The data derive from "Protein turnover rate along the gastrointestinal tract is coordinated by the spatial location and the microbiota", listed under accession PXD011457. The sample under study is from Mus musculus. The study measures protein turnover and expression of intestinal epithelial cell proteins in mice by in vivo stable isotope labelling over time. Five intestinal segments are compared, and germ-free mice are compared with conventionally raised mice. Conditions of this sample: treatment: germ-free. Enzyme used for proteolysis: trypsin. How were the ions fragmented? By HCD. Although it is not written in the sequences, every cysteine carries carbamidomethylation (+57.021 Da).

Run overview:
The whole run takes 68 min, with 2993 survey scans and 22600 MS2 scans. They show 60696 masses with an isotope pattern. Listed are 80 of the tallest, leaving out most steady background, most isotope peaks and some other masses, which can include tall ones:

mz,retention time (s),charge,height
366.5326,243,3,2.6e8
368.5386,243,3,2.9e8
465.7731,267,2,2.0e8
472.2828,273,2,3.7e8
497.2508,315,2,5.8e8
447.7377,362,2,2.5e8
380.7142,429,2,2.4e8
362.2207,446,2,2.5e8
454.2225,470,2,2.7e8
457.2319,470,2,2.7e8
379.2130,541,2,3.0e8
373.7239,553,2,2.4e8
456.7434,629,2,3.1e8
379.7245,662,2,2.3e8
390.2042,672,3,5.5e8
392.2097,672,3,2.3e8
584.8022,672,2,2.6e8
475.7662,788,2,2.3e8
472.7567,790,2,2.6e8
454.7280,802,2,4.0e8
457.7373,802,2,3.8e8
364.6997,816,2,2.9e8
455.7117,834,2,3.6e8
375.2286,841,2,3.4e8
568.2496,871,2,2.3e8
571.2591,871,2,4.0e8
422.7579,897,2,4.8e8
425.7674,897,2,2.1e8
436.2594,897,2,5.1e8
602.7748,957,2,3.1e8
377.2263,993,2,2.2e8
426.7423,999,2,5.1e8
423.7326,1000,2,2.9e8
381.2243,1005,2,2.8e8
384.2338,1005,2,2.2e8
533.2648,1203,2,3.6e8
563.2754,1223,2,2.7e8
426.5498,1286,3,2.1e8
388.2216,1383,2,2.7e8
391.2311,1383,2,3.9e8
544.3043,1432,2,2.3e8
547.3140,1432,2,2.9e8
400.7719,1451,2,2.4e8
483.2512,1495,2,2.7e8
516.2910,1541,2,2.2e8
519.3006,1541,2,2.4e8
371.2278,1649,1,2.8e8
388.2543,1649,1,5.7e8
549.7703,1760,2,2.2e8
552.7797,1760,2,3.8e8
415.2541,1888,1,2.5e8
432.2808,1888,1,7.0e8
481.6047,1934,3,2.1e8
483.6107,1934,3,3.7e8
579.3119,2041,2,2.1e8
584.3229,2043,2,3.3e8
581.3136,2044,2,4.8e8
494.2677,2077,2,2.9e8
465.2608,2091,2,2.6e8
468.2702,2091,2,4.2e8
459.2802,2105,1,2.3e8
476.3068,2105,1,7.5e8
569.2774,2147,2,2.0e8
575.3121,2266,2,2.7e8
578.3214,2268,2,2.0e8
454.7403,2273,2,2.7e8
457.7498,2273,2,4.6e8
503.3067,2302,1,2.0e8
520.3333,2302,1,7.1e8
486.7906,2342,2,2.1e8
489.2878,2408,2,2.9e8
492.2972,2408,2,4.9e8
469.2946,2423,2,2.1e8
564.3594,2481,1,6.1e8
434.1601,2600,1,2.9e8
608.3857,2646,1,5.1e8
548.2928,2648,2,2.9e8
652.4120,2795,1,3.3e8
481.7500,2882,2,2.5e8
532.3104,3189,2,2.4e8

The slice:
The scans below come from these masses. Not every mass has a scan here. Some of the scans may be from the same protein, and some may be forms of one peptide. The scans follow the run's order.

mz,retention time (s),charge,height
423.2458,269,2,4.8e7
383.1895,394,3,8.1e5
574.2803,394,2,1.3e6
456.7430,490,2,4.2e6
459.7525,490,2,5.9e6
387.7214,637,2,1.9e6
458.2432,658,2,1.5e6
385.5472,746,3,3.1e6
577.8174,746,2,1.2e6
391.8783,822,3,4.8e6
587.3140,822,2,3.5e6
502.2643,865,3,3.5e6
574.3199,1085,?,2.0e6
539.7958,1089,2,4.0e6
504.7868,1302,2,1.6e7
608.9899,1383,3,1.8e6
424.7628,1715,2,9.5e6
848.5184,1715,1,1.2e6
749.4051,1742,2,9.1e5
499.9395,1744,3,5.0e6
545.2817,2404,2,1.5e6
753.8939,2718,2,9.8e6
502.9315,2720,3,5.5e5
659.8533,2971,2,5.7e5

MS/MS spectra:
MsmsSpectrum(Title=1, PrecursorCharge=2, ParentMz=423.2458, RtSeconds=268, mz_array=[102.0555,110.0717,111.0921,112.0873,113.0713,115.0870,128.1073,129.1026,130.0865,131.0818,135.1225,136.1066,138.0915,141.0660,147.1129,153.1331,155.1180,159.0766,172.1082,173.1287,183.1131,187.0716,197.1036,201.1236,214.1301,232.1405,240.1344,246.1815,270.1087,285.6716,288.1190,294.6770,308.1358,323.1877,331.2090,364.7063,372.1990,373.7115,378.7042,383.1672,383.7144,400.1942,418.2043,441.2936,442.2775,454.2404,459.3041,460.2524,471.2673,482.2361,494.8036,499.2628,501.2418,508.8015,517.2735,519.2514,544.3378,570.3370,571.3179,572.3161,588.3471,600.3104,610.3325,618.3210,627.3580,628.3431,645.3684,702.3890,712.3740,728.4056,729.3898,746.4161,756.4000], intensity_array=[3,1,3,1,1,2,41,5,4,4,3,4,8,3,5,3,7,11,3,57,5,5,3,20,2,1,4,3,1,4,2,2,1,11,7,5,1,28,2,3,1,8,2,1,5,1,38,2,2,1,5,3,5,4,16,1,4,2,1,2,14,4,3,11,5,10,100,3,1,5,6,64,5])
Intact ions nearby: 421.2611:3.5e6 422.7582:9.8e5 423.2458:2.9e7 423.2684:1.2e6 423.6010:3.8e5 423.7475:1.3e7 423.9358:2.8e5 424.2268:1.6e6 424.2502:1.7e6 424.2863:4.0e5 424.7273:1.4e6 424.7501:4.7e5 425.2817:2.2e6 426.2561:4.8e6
Proposed sequence: VTGEGRVK (very strong, 99%)
From: Filamin-A (Flna, Q8BTM8)
Interpreted peaks:
- 102.06: imm(E)
- 112.09: imm(R-NH3)
- 129.10: y(1)-H2O
- 130.09: y(1)-NH3
- 131.08: internal TG-CO
- 141.07: internal TG-H2O
- 147.11: y(1)
- 159.08: internal TG
- 173.13: a(2)
- 183.11: b(2)-H2O
- 187.07: internal GE
- 201.12: b(2)
- 214.13: internal GR
- 240.13: b(3)-H2O
- 246.18: y(2)
- 270.11: internal TGE-H2O
- 285.67: y(5)-H2O++
- 288.12: internal TGE
- 294.68: y(5)++
- 323.19: y(6)++
- 364.71: y(7)-H2O++
- 373.71: y(7)++
- 400.19: internal GEGR
- 441.29: y(4)-H2O
- 442.28: y(4)-NH3
- 459.30: y(4)
- 570.34: y(5)-H2O
- 571.32: y(5)-NH3
- 572.32: a(6)
- 588.35: y(5)
- 600.31: b(6)
- 627.36: y(6)-H2O
- 628.34: y(6)-NH3
- 645.37: y(6)
- 728.41: y(7)-H2O
- 729.39: y(7)-NH3
- 746.42: y(7)

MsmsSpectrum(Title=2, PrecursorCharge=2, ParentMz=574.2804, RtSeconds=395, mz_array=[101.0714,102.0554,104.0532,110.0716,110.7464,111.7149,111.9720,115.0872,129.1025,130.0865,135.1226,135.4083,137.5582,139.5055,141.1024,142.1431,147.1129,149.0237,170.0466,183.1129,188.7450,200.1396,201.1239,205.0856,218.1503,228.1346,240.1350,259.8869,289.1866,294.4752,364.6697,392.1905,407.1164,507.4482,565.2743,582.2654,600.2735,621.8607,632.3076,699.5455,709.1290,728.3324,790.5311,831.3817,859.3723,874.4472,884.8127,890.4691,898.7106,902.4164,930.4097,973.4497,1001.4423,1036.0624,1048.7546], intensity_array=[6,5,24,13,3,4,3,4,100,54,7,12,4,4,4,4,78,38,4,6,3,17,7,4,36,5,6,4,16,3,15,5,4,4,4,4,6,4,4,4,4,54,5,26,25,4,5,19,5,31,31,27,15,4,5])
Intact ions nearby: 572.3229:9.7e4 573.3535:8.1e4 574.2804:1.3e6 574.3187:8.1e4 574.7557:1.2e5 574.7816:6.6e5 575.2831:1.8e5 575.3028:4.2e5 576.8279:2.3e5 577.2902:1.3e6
Proposed sequence: ENREAQMAAK (very strong, 99%)
From: Stathmin (Stmn1, P54227)
Interpreted peaks:
- 101.07: imm(Q)
- 102.06: a(1)
- 104.05: imm(M)
- 129.10: y(1)-H2O
- 130.09: y(1)-NH3
- 147.11: y(1)
- 200.14: y(2)-H2O
- 201.12: y(2)-NH3
- 218.15: y(2)
- 289.19: y(3)
- 364.67: b(6)++
- 565.27: parent-H2O++
- 582.27: b(5)-H2O
- 600.27: b(5)
- 728.33: b(6)
- 831.38: a(7)
- 859.37: b(7)
- 902.42: a(8)
- 930.41: b(8)
- 973.45: a(9)
- 1001.44: b(9)

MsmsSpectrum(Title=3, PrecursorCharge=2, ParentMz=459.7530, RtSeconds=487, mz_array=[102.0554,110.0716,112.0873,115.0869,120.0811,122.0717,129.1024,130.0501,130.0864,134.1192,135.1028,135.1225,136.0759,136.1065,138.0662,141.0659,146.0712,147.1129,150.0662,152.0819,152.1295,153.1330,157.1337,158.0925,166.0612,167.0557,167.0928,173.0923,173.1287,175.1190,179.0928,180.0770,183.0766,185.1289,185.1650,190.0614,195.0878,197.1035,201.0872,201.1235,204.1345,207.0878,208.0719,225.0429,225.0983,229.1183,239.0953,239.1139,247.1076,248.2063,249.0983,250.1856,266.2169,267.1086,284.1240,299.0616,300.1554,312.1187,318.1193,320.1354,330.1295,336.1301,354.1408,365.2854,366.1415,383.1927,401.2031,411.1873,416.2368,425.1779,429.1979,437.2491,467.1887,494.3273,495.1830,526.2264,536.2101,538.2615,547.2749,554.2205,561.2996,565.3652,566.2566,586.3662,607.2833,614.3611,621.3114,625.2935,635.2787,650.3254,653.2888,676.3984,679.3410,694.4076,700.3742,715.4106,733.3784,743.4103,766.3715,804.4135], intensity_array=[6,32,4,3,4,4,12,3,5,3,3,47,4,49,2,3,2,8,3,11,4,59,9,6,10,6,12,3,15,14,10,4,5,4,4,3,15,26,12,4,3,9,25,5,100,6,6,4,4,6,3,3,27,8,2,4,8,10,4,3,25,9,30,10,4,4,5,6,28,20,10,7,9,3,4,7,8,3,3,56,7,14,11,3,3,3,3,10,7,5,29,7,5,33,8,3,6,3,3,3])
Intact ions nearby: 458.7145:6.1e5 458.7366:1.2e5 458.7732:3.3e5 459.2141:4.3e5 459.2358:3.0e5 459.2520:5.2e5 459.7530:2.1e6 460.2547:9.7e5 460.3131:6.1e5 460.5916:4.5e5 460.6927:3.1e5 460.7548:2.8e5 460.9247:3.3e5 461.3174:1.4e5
Proposed sequence: SHEAEVLK(+6) (very strong, 99%)
From: Stathmin (Stmn1, P54227)
Interpreted peaks:
- 102.06: imm(E)
- 110.07: imm(H)
- 135.12: y(1)-H2O
- 136.11: y(1)-NH3
- 153.13: y(1)
- 173.09: internal EA-CO
- 183.08: internal EA-H2O
- 197.10: a(2)
- 201.09: internal EA
- 201.12: internal EV-CO
- 207.09: b(2)-H2O
- 225.10: b(2)
- 229.12: internal EV
- 239.11: internal HE-CO
- 248.21: y(2)-H2O
- 249.10: internal HE-H2O
- 266.22: y(2)
- 267.11: internal HE
- 300.16: internal AEV
- 312.12: internal EAE-H2O
- 330.13: internal EAE
- 336.13: b(3)-H2O
- 354.14: b(3)
- 365.29: y(3)
- 416.24: y(7)++
- 425.18: b(4)
- 429.20: internal EAEV
- 467.19: internal HEAE
- 494.33: y(4)
- 526.23: a(5)
- 536.21: b(5)-H2O
- 554.22: b(5)
- 565.37: y(5)
- 625.29: a(6)
- 635.28: b(6)-H2O
- 653.29: b(6)
- 676.40: y(6)-H2O
- 694.41: y(6)
- 766.37: b(7)

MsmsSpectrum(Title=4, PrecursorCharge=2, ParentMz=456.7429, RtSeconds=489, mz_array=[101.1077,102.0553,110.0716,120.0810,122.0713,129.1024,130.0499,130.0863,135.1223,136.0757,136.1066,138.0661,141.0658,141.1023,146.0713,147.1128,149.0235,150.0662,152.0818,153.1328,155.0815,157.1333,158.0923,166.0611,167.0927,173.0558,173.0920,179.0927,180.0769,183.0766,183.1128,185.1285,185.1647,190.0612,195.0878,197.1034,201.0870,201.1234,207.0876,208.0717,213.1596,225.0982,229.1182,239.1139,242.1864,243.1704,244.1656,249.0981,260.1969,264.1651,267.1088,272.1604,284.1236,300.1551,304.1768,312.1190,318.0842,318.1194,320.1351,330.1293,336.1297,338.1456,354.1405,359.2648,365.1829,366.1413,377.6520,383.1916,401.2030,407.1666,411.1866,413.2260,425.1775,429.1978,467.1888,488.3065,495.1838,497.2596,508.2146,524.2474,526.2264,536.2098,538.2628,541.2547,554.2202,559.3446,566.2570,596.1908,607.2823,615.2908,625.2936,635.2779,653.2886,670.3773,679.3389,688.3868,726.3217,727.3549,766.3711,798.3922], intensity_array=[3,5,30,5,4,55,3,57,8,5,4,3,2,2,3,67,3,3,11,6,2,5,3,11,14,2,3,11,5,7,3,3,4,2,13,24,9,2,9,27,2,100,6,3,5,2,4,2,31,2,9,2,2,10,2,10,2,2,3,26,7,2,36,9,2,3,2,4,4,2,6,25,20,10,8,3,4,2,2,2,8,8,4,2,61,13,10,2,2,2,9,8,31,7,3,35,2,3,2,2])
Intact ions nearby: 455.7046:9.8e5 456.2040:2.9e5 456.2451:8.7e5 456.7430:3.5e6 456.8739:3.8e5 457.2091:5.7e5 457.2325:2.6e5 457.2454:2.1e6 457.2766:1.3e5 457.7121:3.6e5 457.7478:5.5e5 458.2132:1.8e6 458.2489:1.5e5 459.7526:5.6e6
Compared with scan 3, this peptide measures about 6.02 Da lighter. The peaks in common include that scan's b(2), b(3), b(4), b(5), b(6) and b(7). Moved by the same mass: that scan's y(1) to 147.11, y(2) to 260.20, y(3) to 359.26, y(4) to 488.31, y(5) to 559.34.
Proposed sequence: SHEAEVLK (very strong, 99%)
From: Stathmin (Stmn1, P54227)
Interpreted peaks:
- 101.11: imm(K)
- 102.06: imm(E)
- 110.07: imm(H)
- 129.10: y(1)-H2O
- 130.09: y(1)-NH3
- 147.11: y(1)
- 173.09: internal EA-CO
- 183.08: internal EA-H2O
- 185.16: internal VL-CO
- 197.10: a(2)
- 201.09: internal EA
- 201.12: internal EV-CO
- 207.09: b(2)-H2O
- 213.16: internal VL
- 225.10: b(2)
- 229.12: internal EV
- 239.11: internal HE-CO
- 242.19: y(2)-H2O
- 243.17: y(2)-NH3
- 249.10: internal HE-H2O
- 260.20: y(2)
- 267.11: internal HE
- 300.16: internal AEV
- 312.12: internal EAE-H2O
- 320.14: internal HEA-H2O
- 330.13: internal EAE
- 336.13: b(3)-H2O
- 338.15: internal HEA
- 354.14: b(3)
- 359.26: y(3)
- 407.17: b(4)-H2O
- 413.23: y(7)++
- 425.18: b(4)
- 429.20: internal EAEV
- 467.19: internal HEAE
- 488.31: y(4)
- 526.23: a(5)
- 536.21: b(5)-H2O
- 554.22: b(5)
- 559.34: y(5)
- 625.29: a(6)
- 635.28: b(6)-H2O
- 653.29: b(6)
- 670.38: y(6)-H2O
- 688.39: y(6)
- 766.37: b(7)

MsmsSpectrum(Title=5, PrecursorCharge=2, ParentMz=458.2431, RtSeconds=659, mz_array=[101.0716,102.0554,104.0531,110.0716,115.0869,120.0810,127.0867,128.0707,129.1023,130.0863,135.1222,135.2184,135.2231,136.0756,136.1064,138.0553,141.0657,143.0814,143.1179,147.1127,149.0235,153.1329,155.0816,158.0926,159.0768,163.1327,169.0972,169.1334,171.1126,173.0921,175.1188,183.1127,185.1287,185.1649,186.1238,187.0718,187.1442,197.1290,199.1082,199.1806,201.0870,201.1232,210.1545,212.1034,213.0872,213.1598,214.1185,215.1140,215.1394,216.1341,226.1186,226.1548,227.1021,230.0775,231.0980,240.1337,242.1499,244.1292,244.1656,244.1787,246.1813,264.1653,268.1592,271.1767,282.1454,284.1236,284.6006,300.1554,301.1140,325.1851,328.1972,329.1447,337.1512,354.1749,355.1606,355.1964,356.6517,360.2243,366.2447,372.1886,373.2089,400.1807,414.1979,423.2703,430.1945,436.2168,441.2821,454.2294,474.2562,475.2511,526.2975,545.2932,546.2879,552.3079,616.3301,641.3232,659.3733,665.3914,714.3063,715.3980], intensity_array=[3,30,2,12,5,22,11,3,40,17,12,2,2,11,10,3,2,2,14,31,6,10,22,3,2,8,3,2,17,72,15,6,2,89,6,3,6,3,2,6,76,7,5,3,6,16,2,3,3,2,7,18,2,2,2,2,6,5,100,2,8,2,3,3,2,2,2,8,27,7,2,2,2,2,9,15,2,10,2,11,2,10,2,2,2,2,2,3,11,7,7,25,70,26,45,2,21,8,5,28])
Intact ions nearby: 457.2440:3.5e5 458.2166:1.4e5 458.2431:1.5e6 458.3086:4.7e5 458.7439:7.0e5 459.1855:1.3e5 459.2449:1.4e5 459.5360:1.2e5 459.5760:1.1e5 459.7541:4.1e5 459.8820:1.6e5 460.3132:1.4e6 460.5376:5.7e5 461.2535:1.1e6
Proposed sequence: AEVAATEPK (very strong, 99%)
From: Heterogeneous nuclear ribonucleoprotein M (Hnrnpm, Q9D0E1)
Interpreted peaks:
- 102.06: imm(E)
- 129.10: y(1)-H2O
- 130.09: y(1)-NH3
- 147.11: y(1)
- 173.09: a(2)
- 201.09: b(2)
- 226.12: internal AAT-H2O
- 226.15: y(2)-H2O
- 242.15: internal VAA
- 244.13: internal AAT
- 244.17: y(2)
- 282.15: b(3)-H2O
- 300.16: b(3)
- 355.20: y(3)-H2O
- 373.21: y(3)
- 474.26: y(4)
- 545.29: y(5)
- 616.33: y(6)
- 715.40: y(7)

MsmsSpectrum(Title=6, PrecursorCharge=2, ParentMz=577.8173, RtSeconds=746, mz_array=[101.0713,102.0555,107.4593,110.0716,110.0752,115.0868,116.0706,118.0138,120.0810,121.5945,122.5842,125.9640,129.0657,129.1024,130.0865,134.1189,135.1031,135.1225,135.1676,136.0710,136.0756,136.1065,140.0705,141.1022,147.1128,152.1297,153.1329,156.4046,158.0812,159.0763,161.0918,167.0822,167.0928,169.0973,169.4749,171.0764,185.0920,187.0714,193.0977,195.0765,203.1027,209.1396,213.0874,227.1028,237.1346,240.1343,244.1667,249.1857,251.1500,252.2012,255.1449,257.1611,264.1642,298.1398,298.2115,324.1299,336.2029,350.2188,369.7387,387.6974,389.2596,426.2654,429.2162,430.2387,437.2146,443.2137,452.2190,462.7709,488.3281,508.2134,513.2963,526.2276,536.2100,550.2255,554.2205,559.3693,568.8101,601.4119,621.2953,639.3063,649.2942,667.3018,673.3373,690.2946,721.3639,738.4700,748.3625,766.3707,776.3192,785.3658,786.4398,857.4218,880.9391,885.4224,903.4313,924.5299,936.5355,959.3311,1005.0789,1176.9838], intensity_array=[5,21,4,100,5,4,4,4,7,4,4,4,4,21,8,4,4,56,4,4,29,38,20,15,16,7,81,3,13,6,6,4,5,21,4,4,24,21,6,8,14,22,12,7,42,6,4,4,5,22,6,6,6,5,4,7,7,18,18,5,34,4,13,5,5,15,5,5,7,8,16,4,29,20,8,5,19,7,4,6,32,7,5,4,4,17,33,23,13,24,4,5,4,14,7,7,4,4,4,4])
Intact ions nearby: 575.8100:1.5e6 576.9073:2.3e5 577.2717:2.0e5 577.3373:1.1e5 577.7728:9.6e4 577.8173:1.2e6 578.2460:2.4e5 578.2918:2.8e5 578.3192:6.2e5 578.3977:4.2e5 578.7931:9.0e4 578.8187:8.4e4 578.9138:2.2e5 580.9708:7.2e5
Proposed sequence: ETGEHLVHVK(+6) (very strong, 99%)
From: Filamin-A (Flna, Q8BTM8)
Interpreted peaks:
- 102.06: a(1)
- 110.07: imm(H)
- 135.12: y(1)-H2O
- 136.11: y(1)-NH3
- 153.13: y(1)
- 159.08: internal TG
- 187.07: internal GE
- 203.10: a(2)
- 209.14: internal VH-CO
- 213.09: b(2)-H2O
- 237.13: internal VH
- 251.15: internal HL
- 252.20: y(2)
- 324.13: internal GEH
- 336.20: internal VHV
- 350.22: internal HLV
- 369.74: y(6)++
- 389.26: y(3)
- 437.21: internal GEHL
- 443.21: b(8)-H2O++
- 452.22: b(8)++
- 462.77: y(8)++
- 488.33: y(4)
- 513.30: y(9)++
- 526.23: a(5)
- 536.21: b(5)-H2O
- 554.22: b(5)
- 568.81: parent-H2O++
- 601.41: y(5)
- 639.31: a(6)
- 649.29: b(6)-H2O
- 667.30: b(6)
- 738.47: y(6)
- 748.36: b(7)-H2O
- 766.37: b(7)
- 885.42: b(8)-H2O
- 903.43: b(8)
- 924.53: y(8)

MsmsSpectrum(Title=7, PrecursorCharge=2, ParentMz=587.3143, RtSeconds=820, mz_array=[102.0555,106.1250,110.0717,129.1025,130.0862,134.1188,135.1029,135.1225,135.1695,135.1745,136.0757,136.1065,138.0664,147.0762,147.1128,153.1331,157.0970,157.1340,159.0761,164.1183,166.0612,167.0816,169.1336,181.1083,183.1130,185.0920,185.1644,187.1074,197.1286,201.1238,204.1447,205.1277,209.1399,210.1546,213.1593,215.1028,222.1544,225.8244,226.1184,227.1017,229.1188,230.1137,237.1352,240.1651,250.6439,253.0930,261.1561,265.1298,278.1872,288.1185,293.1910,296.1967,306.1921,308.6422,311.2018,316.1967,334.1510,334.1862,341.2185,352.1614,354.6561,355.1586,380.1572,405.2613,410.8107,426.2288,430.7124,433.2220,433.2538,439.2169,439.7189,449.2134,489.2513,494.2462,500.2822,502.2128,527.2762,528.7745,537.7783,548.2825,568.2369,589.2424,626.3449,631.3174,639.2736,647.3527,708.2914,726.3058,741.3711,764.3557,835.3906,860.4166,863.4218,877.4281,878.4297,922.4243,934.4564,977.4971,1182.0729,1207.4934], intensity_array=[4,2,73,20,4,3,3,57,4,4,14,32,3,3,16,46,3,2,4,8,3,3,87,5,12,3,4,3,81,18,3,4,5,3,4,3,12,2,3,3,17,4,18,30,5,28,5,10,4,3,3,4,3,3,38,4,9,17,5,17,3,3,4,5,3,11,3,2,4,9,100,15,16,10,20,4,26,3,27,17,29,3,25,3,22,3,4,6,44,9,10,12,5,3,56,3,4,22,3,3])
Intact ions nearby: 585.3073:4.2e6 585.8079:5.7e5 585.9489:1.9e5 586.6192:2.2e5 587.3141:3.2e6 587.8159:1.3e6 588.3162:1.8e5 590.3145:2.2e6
Proposed sequence: VPVHDVTDASK(+6) (very strong, 99%)
From: Filamin-A (Flna, Q8BTM8)
Interpreted peaks:
- 110.07: imm(H)
- 135.12: y(1)-H2O
- 136.11: y(1)-NH3
- 153.13: y(1)
- 159.08: internal AS
- 169.13: a(2)
- 183.11: internal VT-H2O
- 187.11: internal DV-CO
- 197.13: b(2)
- 201.12: internal VT
- 209.14: internal VH-CO
- 215.10: internal DV
- 222.15: y(2)-H2O
- 237.14: internal VH
- 240.17: y(2)
- 253.09: internal HD
- 278.19: b(3)-H2O
- 288.12: internal TDA
- 293.19: y(3)-H2O
- 296.20: b(3)
- 311.20: y(3)
- 334.19: internal PVH
- 352.16: internal VHD
- 405.26: a(4)
- 426.23: y(4)
- 430.71: y(8)-H2O++
- 433.25: b(4)
- 439.72: y(8)++
- 449.21: internal PVHD
- 489.25: y(9)++
- 527.28: y(5)
- 528.77: y(10)-H2O++
- 537.78: y(10)++
- 548.28: b(5)
- 626.34: y(6)
- 647.35: b(6)
- 741.37: y(7)
- 860.42: y(8)-H2O
- 863.42: b(8)
- 878.43: y(8)
- 934.46: b(9)
- 977.50: y(9)

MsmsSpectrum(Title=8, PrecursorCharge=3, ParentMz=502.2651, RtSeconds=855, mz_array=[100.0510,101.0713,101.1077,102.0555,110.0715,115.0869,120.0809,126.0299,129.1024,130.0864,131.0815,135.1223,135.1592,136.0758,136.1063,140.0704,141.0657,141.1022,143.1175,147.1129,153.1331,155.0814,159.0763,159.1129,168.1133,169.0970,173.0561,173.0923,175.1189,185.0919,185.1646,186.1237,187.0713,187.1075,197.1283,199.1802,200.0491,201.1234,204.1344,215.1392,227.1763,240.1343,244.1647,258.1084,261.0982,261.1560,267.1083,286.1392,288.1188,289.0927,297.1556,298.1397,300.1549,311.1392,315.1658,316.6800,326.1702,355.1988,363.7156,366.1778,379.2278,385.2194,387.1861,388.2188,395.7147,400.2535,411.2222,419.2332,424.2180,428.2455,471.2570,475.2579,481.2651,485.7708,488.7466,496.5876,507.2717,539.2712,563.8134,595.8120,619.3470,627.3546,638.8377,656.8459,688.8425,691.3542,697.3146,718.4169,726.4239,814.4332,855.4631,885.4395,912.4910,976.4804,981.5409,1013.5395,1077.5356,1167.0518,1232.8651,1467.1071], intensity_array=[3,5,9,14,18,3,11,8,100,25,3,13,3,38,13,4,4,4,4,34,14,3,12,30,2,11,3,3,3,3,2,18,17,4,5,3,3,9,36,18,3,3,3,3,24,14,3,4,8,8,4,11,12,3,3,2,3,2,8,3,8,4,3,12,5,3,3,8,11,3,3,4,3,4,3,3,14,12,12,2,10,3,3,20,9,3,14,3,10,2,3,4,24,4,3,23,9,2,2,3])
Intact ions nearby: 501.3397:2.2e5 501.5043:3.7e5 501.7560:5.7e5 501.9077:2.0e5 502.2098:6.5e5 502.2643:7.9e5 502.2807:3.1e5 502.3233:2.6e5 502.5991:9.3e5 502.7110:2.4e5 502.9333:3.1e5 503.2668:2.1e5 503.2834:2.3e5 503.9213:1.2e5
Proposed sequence: KGEITGEVRM(ox)PSGK (weak, 50%); KGELTGEVRM(ox)PSGK (weak, 50%)
The I/L forms fit the peaks equally well.
From: Filamin-A (Flna, Q8BTM8) (or a close relative)
Interpreted peaks (first sequence):
- 101.11: a(1)
- 102.06: imm(E)
- 129.10: y(1)-H2O
- 130.09: y(1)-NH3
- 147.11: y(1)
- 168.11: b(2)-H2O
- 169.10: b(2)-NH3
- 186.12: b(2)
- 187.11: y(2)-NH3
- 204.13: y(2)
- 286.14: internal GEV
- 288.12: internal TGE
- 297.16: b(3)-H2O
- 298.14: b(3)-NH3
- 300.15: internal GEI
- 315.17: b(3)
- 363.72: y(7)-CH4SO++
- 385.22: internal EVR
- 387.19: internal TGEV
- 388.22: y(4)
- 395.71: y(7)++
- 400.25: a(4)
- 411.22: b(4)-NH3
- 428.25: b(4)
- 471.26: y(5)-CH4SO
- 485.77: b(9)++
- 488.75: y(9)++
- 496.59: parent-NH3+++
- 507.27: y(10)-CH4SO++
- 539.27: y(10)++
- 563.81: y(11)-CH4SO++
- 595.81: y(11)++
- 627.35: y(6)-CH4SO
- 656.85: y(13)-CH4SO++
- 688.84: y(13)++
- 691.35: y(6)
- 726.42: y(7)-CH4SO
- 814.43: b(8)
- 855.46: y(8)-CH4SO
- 912.49: y(9)-CH4SO
- 976.48: y(9)
- 1013.54: y(10)-CH4SO
- 1077.54: y(10)

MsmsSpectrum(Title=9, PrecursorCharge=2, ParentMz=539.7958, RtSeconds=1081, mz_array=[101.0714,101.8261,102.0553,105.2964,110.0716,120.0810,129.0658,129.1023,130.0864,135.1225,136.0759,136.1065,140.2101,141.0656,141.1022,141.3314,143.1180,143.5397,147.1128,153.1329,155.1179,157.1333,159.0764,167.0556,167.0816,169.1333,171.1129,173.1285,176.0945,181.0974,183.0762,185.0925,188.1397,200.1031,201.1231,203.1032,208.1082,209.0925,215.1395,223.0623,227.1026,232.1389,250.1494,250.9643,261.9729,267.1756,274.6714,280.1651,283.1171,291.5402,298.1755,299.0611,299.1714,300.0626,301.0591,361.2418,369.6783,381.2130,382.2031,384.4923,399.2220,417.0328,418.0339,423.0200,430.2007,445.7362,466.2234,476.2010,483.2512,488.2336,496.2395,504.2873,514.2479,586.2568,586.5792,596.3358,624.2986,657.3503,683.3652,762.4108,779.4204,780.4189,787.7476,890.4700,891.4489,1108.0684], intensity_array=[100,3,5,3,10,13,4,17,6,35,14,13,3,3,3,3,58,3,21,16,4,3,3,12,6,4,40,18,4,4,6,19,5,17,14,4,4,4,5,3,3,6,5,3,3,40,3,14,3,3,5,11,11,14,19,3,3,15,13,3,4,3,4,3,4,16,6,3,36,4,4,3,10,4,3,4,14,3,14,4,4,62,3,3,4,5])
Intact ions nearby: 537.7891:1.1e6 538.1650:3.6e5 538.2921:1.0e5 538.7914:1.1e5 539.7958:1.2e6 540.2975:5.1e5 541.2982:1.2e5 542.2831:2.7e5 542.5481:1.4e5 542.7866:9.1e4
Proposed sequence: VAQPSITDNK(+6) (very strong, 99%)
From: Filamin-A (Flna, Q8BTM8)
Interpreted peaks:
- 101.07: imm(Q)
- 135.12: y(1)-H2O
- 136.11: y(1)-NH3
- 143.12: a(2)
- 153.13: y(1)
- 171.11: b(2)
- 250.15: y(2)-NH3
- 267.18: y(2)
- 280.17: internal PSI-H2O
- 298.18: internal PSI
- 299.17: b(3)
- 382.20: y(3)
- 399.22: internal PSIT
- 445.74: y(8)-H2O++
- 483.25: b(5)
- 514.25: internal PSITD
- 596.34: b(6)
- 683.37: y(6)
- 762.41: y(7)-H2O
- 780.42: y(7)
- 890.47: y(8)-H2O
- 891.45: y(8)-NH3

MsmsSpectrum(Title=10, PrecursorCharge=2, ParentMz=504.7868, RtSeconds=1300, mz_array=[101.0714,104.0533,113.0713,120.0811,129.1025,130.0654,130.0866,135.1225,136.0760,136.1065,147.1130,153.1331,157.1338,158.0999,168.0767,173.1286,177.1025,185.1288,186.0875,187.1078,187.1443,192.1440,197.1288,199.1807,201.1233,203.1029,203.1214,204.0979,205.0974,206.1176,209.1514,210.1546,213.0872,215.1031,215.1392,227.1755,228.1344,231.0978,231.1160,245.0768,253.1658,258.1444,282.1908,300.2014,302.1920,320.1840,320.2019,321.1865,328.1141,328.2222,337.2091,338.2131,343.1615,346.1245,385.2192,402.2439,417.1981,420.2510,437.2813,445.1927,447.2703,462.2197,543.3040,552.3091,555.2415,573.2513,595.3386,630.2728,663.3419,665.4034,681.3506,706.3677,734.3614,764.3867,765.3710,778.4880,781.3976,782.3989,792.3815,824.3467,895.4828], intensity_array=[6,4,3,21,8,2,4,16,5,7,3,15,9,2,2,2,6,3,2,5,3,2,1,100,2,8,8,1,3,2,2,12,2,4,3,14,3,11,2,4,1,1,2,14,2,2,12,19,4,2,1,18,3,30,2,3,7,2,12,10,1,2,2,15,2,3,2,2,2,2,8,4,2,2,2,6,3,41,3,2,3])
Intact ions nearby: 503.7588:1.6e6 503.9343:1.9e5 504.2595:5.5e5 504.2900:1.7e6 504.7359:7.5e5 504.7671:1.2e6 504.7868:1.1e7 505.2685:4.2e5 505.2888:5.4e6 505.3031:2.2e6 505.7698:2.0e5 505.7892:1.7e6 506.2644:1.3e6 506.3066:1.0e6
Proposed sequence: LITEDVQGK(+6) (very strong, 99%)
From: Small ribosomal subunit protein eS1 (Rps3a, P97351)
Interpreted peaks:
- 101.07: imm(Q)
- 135.12: y(1)-H2O
- 136.11: y(1)-NH3
- 153.13: y(1)
- 186.09: internal QG
- 187.11: internal DV-CO
- 187.14: internal IT-CO
- 192.14: y(2)-H2O
- 197.13: internal IT-H2O
- 199.18: a(2)
- 203.10: internal TE-CO
- 210.15: y(2)
- 213.09: internal TE-H2O
- 215.10: internal DV
- 215.14: internal IT
- 227.18: b(2)
- 228.13: internal VQ
- 231.10: internal TE
- 245.08: internal ED
- 320.20: y(3)-H2O
- 321.19: y(3)-NH3
- 328.11: internal TED-H2O
- 328.22: b(3)
- 338.21: y(3)
- 343.16: internal DVQ
- 346.12: internal TED
- 420.25: y(4)-NH3
- 437.28: y(4)
- 445.19: internal TEDV
- 552.31: y(5)
- 663.34: y(6)-H2O
- 681.35: y(6)
- 764.39: y(7)-H2O
- 765.37: y(7)-NH3
- 782.40: y(7)
- 895.48: y(8)

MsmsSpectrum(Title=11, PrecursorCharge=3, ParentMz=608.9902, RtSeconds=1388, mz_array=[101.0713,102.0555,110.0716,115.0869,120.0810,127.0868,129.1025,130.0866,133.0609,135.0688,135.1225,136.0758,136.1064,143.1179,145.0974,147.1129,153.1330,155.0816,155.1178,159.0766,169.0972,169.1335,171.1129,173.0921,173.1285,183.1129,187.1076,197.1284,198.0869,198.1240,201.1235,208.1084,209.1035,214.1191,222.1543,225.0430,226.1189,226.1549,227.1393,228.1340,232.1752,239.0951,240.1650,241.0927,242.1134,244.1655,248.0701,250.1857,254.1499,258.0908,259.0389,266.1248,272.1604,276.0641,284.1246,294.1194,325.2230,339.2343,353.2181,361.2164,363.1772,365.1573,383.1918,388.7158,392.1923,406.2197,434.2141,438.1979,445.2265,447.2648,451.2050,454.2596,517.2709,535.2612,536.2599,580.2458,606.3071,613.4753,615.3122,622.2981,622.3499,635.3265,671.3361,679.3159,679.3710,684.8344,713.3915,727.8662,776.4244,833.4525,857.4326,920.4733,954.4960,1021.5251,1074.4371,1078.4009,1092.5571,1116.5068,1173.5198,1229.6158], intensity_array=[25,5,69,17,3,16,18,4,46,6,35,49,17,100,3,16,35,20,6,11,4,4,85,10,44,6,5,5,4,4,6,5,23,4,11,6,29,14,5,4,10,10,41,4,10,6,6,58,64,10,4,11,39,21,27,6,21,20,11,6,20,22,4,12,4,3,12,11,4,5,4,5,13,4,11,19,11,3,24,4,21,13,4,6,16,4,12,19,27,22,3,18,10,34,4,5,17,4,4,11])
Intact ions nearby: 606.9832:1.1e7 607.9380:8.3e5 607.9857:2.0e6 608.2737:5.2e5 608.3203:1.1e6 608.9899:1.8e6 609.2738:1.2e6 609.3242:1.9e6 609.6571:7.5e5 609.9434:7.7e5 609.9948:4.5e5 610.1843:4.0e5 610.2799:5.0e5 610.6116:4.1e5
Proposed sequence: VATVPQHATSGPGPADVSK(+6) (very strong, 99%)
From: Filamin-A (Flna, Q8BTM8)
Interpreted peaks:
- 101.07: imm(Q)
- 110.07: imm(H)
- 127.09: internal GP-CO
- 135.12: y(1)-H2O
- 136.11: y(1)-NH3
- 143.12: a(2)
- 145.10: internal AT-CO
- 153.13: y(1)
- 155.08: internal GP
- 169.10: internal PA
- 169.13: internal VP-CO
- 171.11: b(2)
- 173.09: internal AT
- 173.13: internal TV-CO
- 183.11: internal TV-H2O
- 187.11: internal VS
- 197.13: internal VP
- 198.12: internal PQ-CO
- 201.12: internal TV
- 209.10: internal HA
- 222.15: y(2)-H2O
- 226.12: internal PQ
- 240.17: y(2)
- 242.11: internal SGP
- 244.17: a(3)
- 254.15: b(3)-H2O
- 266.12: internal QH
- 272.16: b(3)
- 284.12: internal PAD
- 339.23: y(3)
- 353.22: b(4)-H2O
- 363.18: internal PQH
- 383.19: internal PADV
- 388.72: y(8)++
- 434.21: internal PQHA
- 438.20: internal PGPAD
- 454.26: y(4)
- 535.26: internal PQHAT
- 606.31: y(13)-H2O++
- 615.31: y(13)++
- 622.30: internal PQHATS
- 622.35: y(6)
- 679.37: y(7)
- 727.87: y(15)++
- 776.42: y(8)
- 833.45: y(9)
- 920.47: y(10)
- 1021.53: y(11)
- 1092.56: y(12)
- 1229.62: y(13)

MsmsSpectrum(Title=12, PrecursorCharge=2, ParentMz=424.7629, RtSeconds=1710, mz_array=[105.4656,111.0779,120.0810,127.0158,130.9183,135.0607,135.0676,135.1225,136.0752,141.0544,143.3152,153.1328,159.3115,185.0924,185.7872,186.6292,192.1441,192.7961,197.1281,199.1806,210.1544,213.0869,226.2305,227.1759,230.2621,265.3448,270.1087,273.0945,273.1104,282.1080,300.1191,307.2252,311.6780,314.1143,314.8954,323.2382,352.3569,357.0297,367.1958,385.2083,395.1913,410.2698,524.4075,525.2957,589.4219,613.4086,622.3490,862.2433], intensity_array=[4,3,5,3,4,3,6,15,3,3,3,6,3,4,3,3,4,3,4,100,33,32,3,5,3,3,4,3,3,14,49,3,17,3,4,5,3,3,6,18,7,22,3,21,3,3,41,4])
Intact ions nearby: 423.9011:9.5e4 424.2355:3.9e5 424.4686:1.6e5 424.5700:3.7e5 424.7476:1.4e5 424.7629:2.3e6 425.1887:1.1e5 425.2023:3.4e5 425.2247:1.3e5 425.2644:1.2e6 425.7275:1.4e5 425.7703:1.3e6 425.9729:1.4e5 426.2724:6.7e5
Proposed sequence: LIPDSIGK(+6) (very strong, 99%)
From: Small ribosomal subunit protein eS1 (Rps3a, P97351)
Interpreted peaks:
- 135.12: y(1)-H2O
- 153.13: y(1)
- 185.09: internal PD-CO
- 192.14: y(2)-H2O
- 197.13: y(4)-NH3++
- 199.18: a(2)
- 210.15: y(2)
- 213.09: internal PD
- 227.18: b(2)
- 282.11: internal PDS-H2O
- 300.12: internal PDS
- 311.68: y(6)++
- 323.24: y(3)
- 410.27: y(4)
- 525.30: y(5)
- 622.35: y(6)

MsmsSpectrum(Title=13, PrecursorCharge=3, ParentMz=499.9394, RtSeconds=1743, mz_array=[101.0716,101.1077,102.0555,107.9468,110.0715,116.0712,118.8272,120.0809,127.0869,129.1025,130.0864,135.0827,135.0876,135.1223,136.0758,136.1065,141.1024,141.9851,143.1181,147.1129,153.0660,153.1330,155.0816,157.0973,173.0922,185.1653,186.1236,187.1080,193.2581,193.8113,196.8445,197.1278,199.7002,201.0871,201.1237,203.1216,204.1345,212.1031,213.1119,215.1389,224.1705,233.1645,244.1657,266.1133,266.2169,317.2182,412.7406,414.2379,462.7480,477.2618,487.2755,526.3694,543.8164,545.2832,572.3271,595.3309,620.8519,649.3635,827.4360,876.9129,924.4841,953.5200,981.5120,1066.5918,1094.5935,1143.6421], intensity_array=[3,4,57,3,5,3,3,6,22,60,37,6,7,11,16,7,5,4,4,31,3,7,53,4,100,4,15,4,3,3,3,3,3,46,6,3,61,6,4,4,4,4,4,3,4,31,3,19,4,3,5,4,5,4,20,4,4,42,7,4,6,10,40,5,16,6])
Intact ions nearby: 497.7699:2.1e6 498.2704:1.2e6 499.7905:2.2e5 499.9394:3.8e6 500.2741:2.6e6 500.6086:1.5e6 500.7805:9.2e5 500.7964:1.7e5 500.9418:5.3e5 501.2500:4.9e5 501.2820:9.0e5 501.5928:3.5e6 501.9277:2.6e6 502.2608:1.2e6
Proposed sequence: AEGPGLNRTGVELGK (very strong, 99%)
From: Filamin-A (Flna, Q8BTM8)
Interpreted peaks:
- 101.11: imm(K)
- 102.06: imm(E)
- 127.09: internal GP-CO
- 129.10: y(1)-H2O
- 130.09: y(1)-NH3
- 147.11: y(1)
- 155.08: internal GP
- 157.10: internal GV
- 173.09: a(2)
- 186.12: y(2)-H2O
- 187.11: y(2)-NH3
- 201.09: b(2)
- 204.13: y(2)
- 212.10: internal GPG
- 317.22: y(3)
- 414.24: y(12)+++
- 487.28: y(9)++
- 543.82: y(10)++
- 572.33: y(11)++
- 620.85: y(12)++
- 649.36: y(13)++
- 1143.64: y(11)

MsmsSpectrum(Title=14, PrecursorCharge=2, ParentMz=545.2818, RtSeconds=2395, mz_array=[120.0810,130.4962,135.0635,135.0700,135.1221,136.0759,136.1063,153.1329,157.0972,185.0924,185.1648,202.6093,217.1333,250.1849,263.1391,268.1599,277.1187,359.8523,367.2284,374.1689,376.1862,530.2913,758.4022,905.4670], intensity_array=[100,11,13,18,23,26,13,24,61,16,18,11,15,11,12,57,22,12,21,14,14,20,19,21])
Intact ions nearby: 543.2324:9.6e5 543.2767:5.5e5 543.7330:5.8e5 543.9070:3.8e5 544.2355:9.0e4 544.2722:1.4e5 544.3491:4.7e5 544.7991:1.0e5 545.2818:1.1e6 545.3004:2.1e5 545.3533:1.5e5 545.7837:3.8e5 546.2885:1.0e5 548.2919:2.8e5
Proposed sequence: SPFEVYVDK(+6) (very strong, 99%)
From: Filamin-A (Flna, Q8BTM8)
Interpreted peaks:
- 120.08: imm(F)
- 135.12: y(1)-H2O
- 136.08: imm(Y)
- 136.11: y(1)-NH3
- 153.13: y(1)
- 157.10: a(2)
- 185.09: b(2)
- 263.14: internal VY
- 268.16: y(2)
- 277.12: internal FE
- 367.23: y(3)
- 374.17: internal PFE
- 376.19: internal FEV
- 530.29: y(4)
- 758.40: y(6)
- 905.47: y(7)

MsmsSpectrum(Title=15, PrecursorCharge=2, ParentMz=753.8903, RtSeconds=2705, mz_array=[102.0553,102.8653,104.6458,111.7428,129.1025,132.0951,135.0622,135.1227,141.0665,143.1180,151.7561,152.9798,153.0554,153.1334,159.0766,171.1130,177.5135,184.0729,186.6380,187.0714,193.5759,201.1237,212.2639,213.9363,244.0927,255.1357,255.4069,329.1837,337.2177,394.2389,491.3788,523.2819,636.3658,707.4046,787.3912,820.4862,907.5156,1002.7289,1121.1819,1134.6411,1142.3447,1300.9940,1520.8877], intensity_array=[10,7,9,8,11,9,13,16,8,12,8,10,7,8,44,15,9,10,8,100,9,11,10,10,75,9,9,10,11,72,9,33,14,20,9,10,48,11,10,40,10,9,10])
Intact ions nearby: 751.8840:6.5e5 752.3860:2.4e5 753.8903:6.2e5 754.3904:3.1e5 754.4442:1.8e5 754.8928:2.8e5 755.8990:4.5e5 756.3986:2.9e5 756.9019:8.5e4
Proposed sequence: DAGEGGLSLAIEGPSK(+6) (very strong, 99%)
From: Filamin-A (Flna, Q8BTM8)
Interpreted peaks:
- 102.06: imm(E)
- 135.12: y(1)-H2O
- 143.12: internal GL-CO
- 153.13: y(1)
- 159.08: a(2)
- 171.11: internal GL
- 187.07: b(2)
- 201.12: internal LS
- 244.09: b(3)
- 337.22: y(3)
- 394.24: y(4)
- 523.28: y(5)
- 636.37: y(6)
- 707.40: y(7)
- 820.49: y(8)
- 907.52: y(9)
- 1134.64: y(12)

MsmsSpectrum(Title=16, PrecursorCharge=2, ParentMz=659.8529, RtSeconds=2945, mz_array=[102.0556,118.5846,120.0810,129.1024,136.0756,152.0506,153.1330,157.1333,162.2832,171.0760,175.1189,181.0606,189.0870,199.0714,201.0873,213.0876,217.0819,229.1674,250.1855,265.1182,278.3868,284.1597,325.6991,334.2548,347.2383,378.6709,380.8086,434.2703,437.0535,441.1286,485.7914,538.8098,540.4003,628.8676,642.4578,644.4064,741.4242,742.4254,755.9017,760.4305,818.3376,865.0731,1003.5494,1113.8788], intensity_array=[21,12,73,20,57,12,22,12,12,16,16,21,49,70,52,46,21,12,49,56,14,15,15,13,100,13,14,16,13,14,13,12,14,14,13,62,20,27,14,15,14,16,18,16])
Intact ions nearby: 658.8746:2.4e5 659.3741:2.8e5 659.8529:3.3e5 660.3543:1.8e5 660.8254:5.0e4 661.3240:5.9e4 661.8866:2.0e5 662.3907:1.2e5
Proposed sequence: ESVPDFPLSPPK(+6) (very strong, 99%)
From: Stathmin (Stmn1, P54227)
Interpreted peaks:
- 102.06: a(1)
- 120.08: imm(F)
- 153.13: y(1)
- 189.09: a(2)
- 199.07: b(2)-H2O
- 213.09: internal PD
- 217.08: b(2)
- 250.19: y(2)
- 284.16: internal SVP
- 347.24: y(3)
- 434.27: y(4)
- 644.41: y(6)
- 1003.55: y(9)

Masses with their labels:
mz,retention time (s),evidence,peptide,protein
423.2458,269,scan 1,VTGEGRVK,Flna
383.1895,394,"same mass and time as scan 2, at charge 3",ENREAQMAAK,Stmn1
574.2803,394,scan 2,ENREAQMAAK,Stmn1
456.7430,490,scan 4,SHEAEVLK,Stmn1
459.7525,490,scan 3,SHEAEVLK(+6),Stmn1
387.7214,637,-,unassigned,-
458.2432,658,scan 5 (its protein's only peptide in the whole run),AEVAATEPK,Hnrnpm (rests on one peptide)
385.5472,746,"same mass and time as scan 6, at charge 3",ETGEHLVHVK(+6),Flna
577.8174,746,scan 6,ETGEHLVHVK(+6),Flna
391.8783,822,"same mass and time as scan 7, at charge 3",VPVHDVTDASK(+6),Flna
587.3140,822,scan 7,VPVHDVTDASK(+6),Flna
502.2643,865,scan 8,KGEITGEVRM(ox)PSGK (I or L uncertain),Flna (or a close relative)
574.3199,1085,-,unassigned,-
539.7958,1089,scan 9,VAQPSITDNK(+6),Flna
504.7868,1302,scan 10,LITEDVQGK(+6),Rps3a
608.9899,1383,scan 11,VATVPQHATSGPGPADVSK(+6),Flna
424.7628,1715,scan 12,LIPDSIGK(+6),Rps3a
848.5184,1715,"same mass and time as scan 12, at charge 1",LIPDSIGK(+6),Rps3a
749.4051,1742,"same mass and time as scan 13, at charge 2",AEGPGLNRTGVELGK,Flna
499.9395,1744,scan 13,AEGPGLNRTGVELGK,Flna
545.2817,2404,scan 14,SPFEVYVDK(+6),Flna
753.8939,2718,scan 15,DAGEGGLSLAIEGPSK(+6),Flna
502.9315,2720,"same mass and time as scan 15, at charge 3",DAGEGGLSLAIEGPSK(+6),Flna
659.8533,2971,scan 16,ESVPDFPLSPPK(+6),Stmn1

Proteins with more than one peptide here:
- Scans 1, 6, 7, 8, 9, 11, 13, 14 and 15: 9 peptides of Filamin-A (Flna, Q8BTM8). These scans cover residues 368-376, 877-891, 1440-1450, 1801-1824, 1892-1907, 2015-2024, 2134-2141 and 2541-2559 of its 2647 residues. 1 of the peptides could also come from a close relative.
- Scans 2, 3, 4 and 16: 3 peptides of Stathmin (Stmn1, P54227). These scans cover residues 30-41, 63-70 and 110-119 of its 149 residues.
- Scans 10 and 12: 2 peptides of Small ribosomal subunit protein eS1 (Rps3a, P97351). These scans cover residues 86-94 and 188-195 of its 264 residues.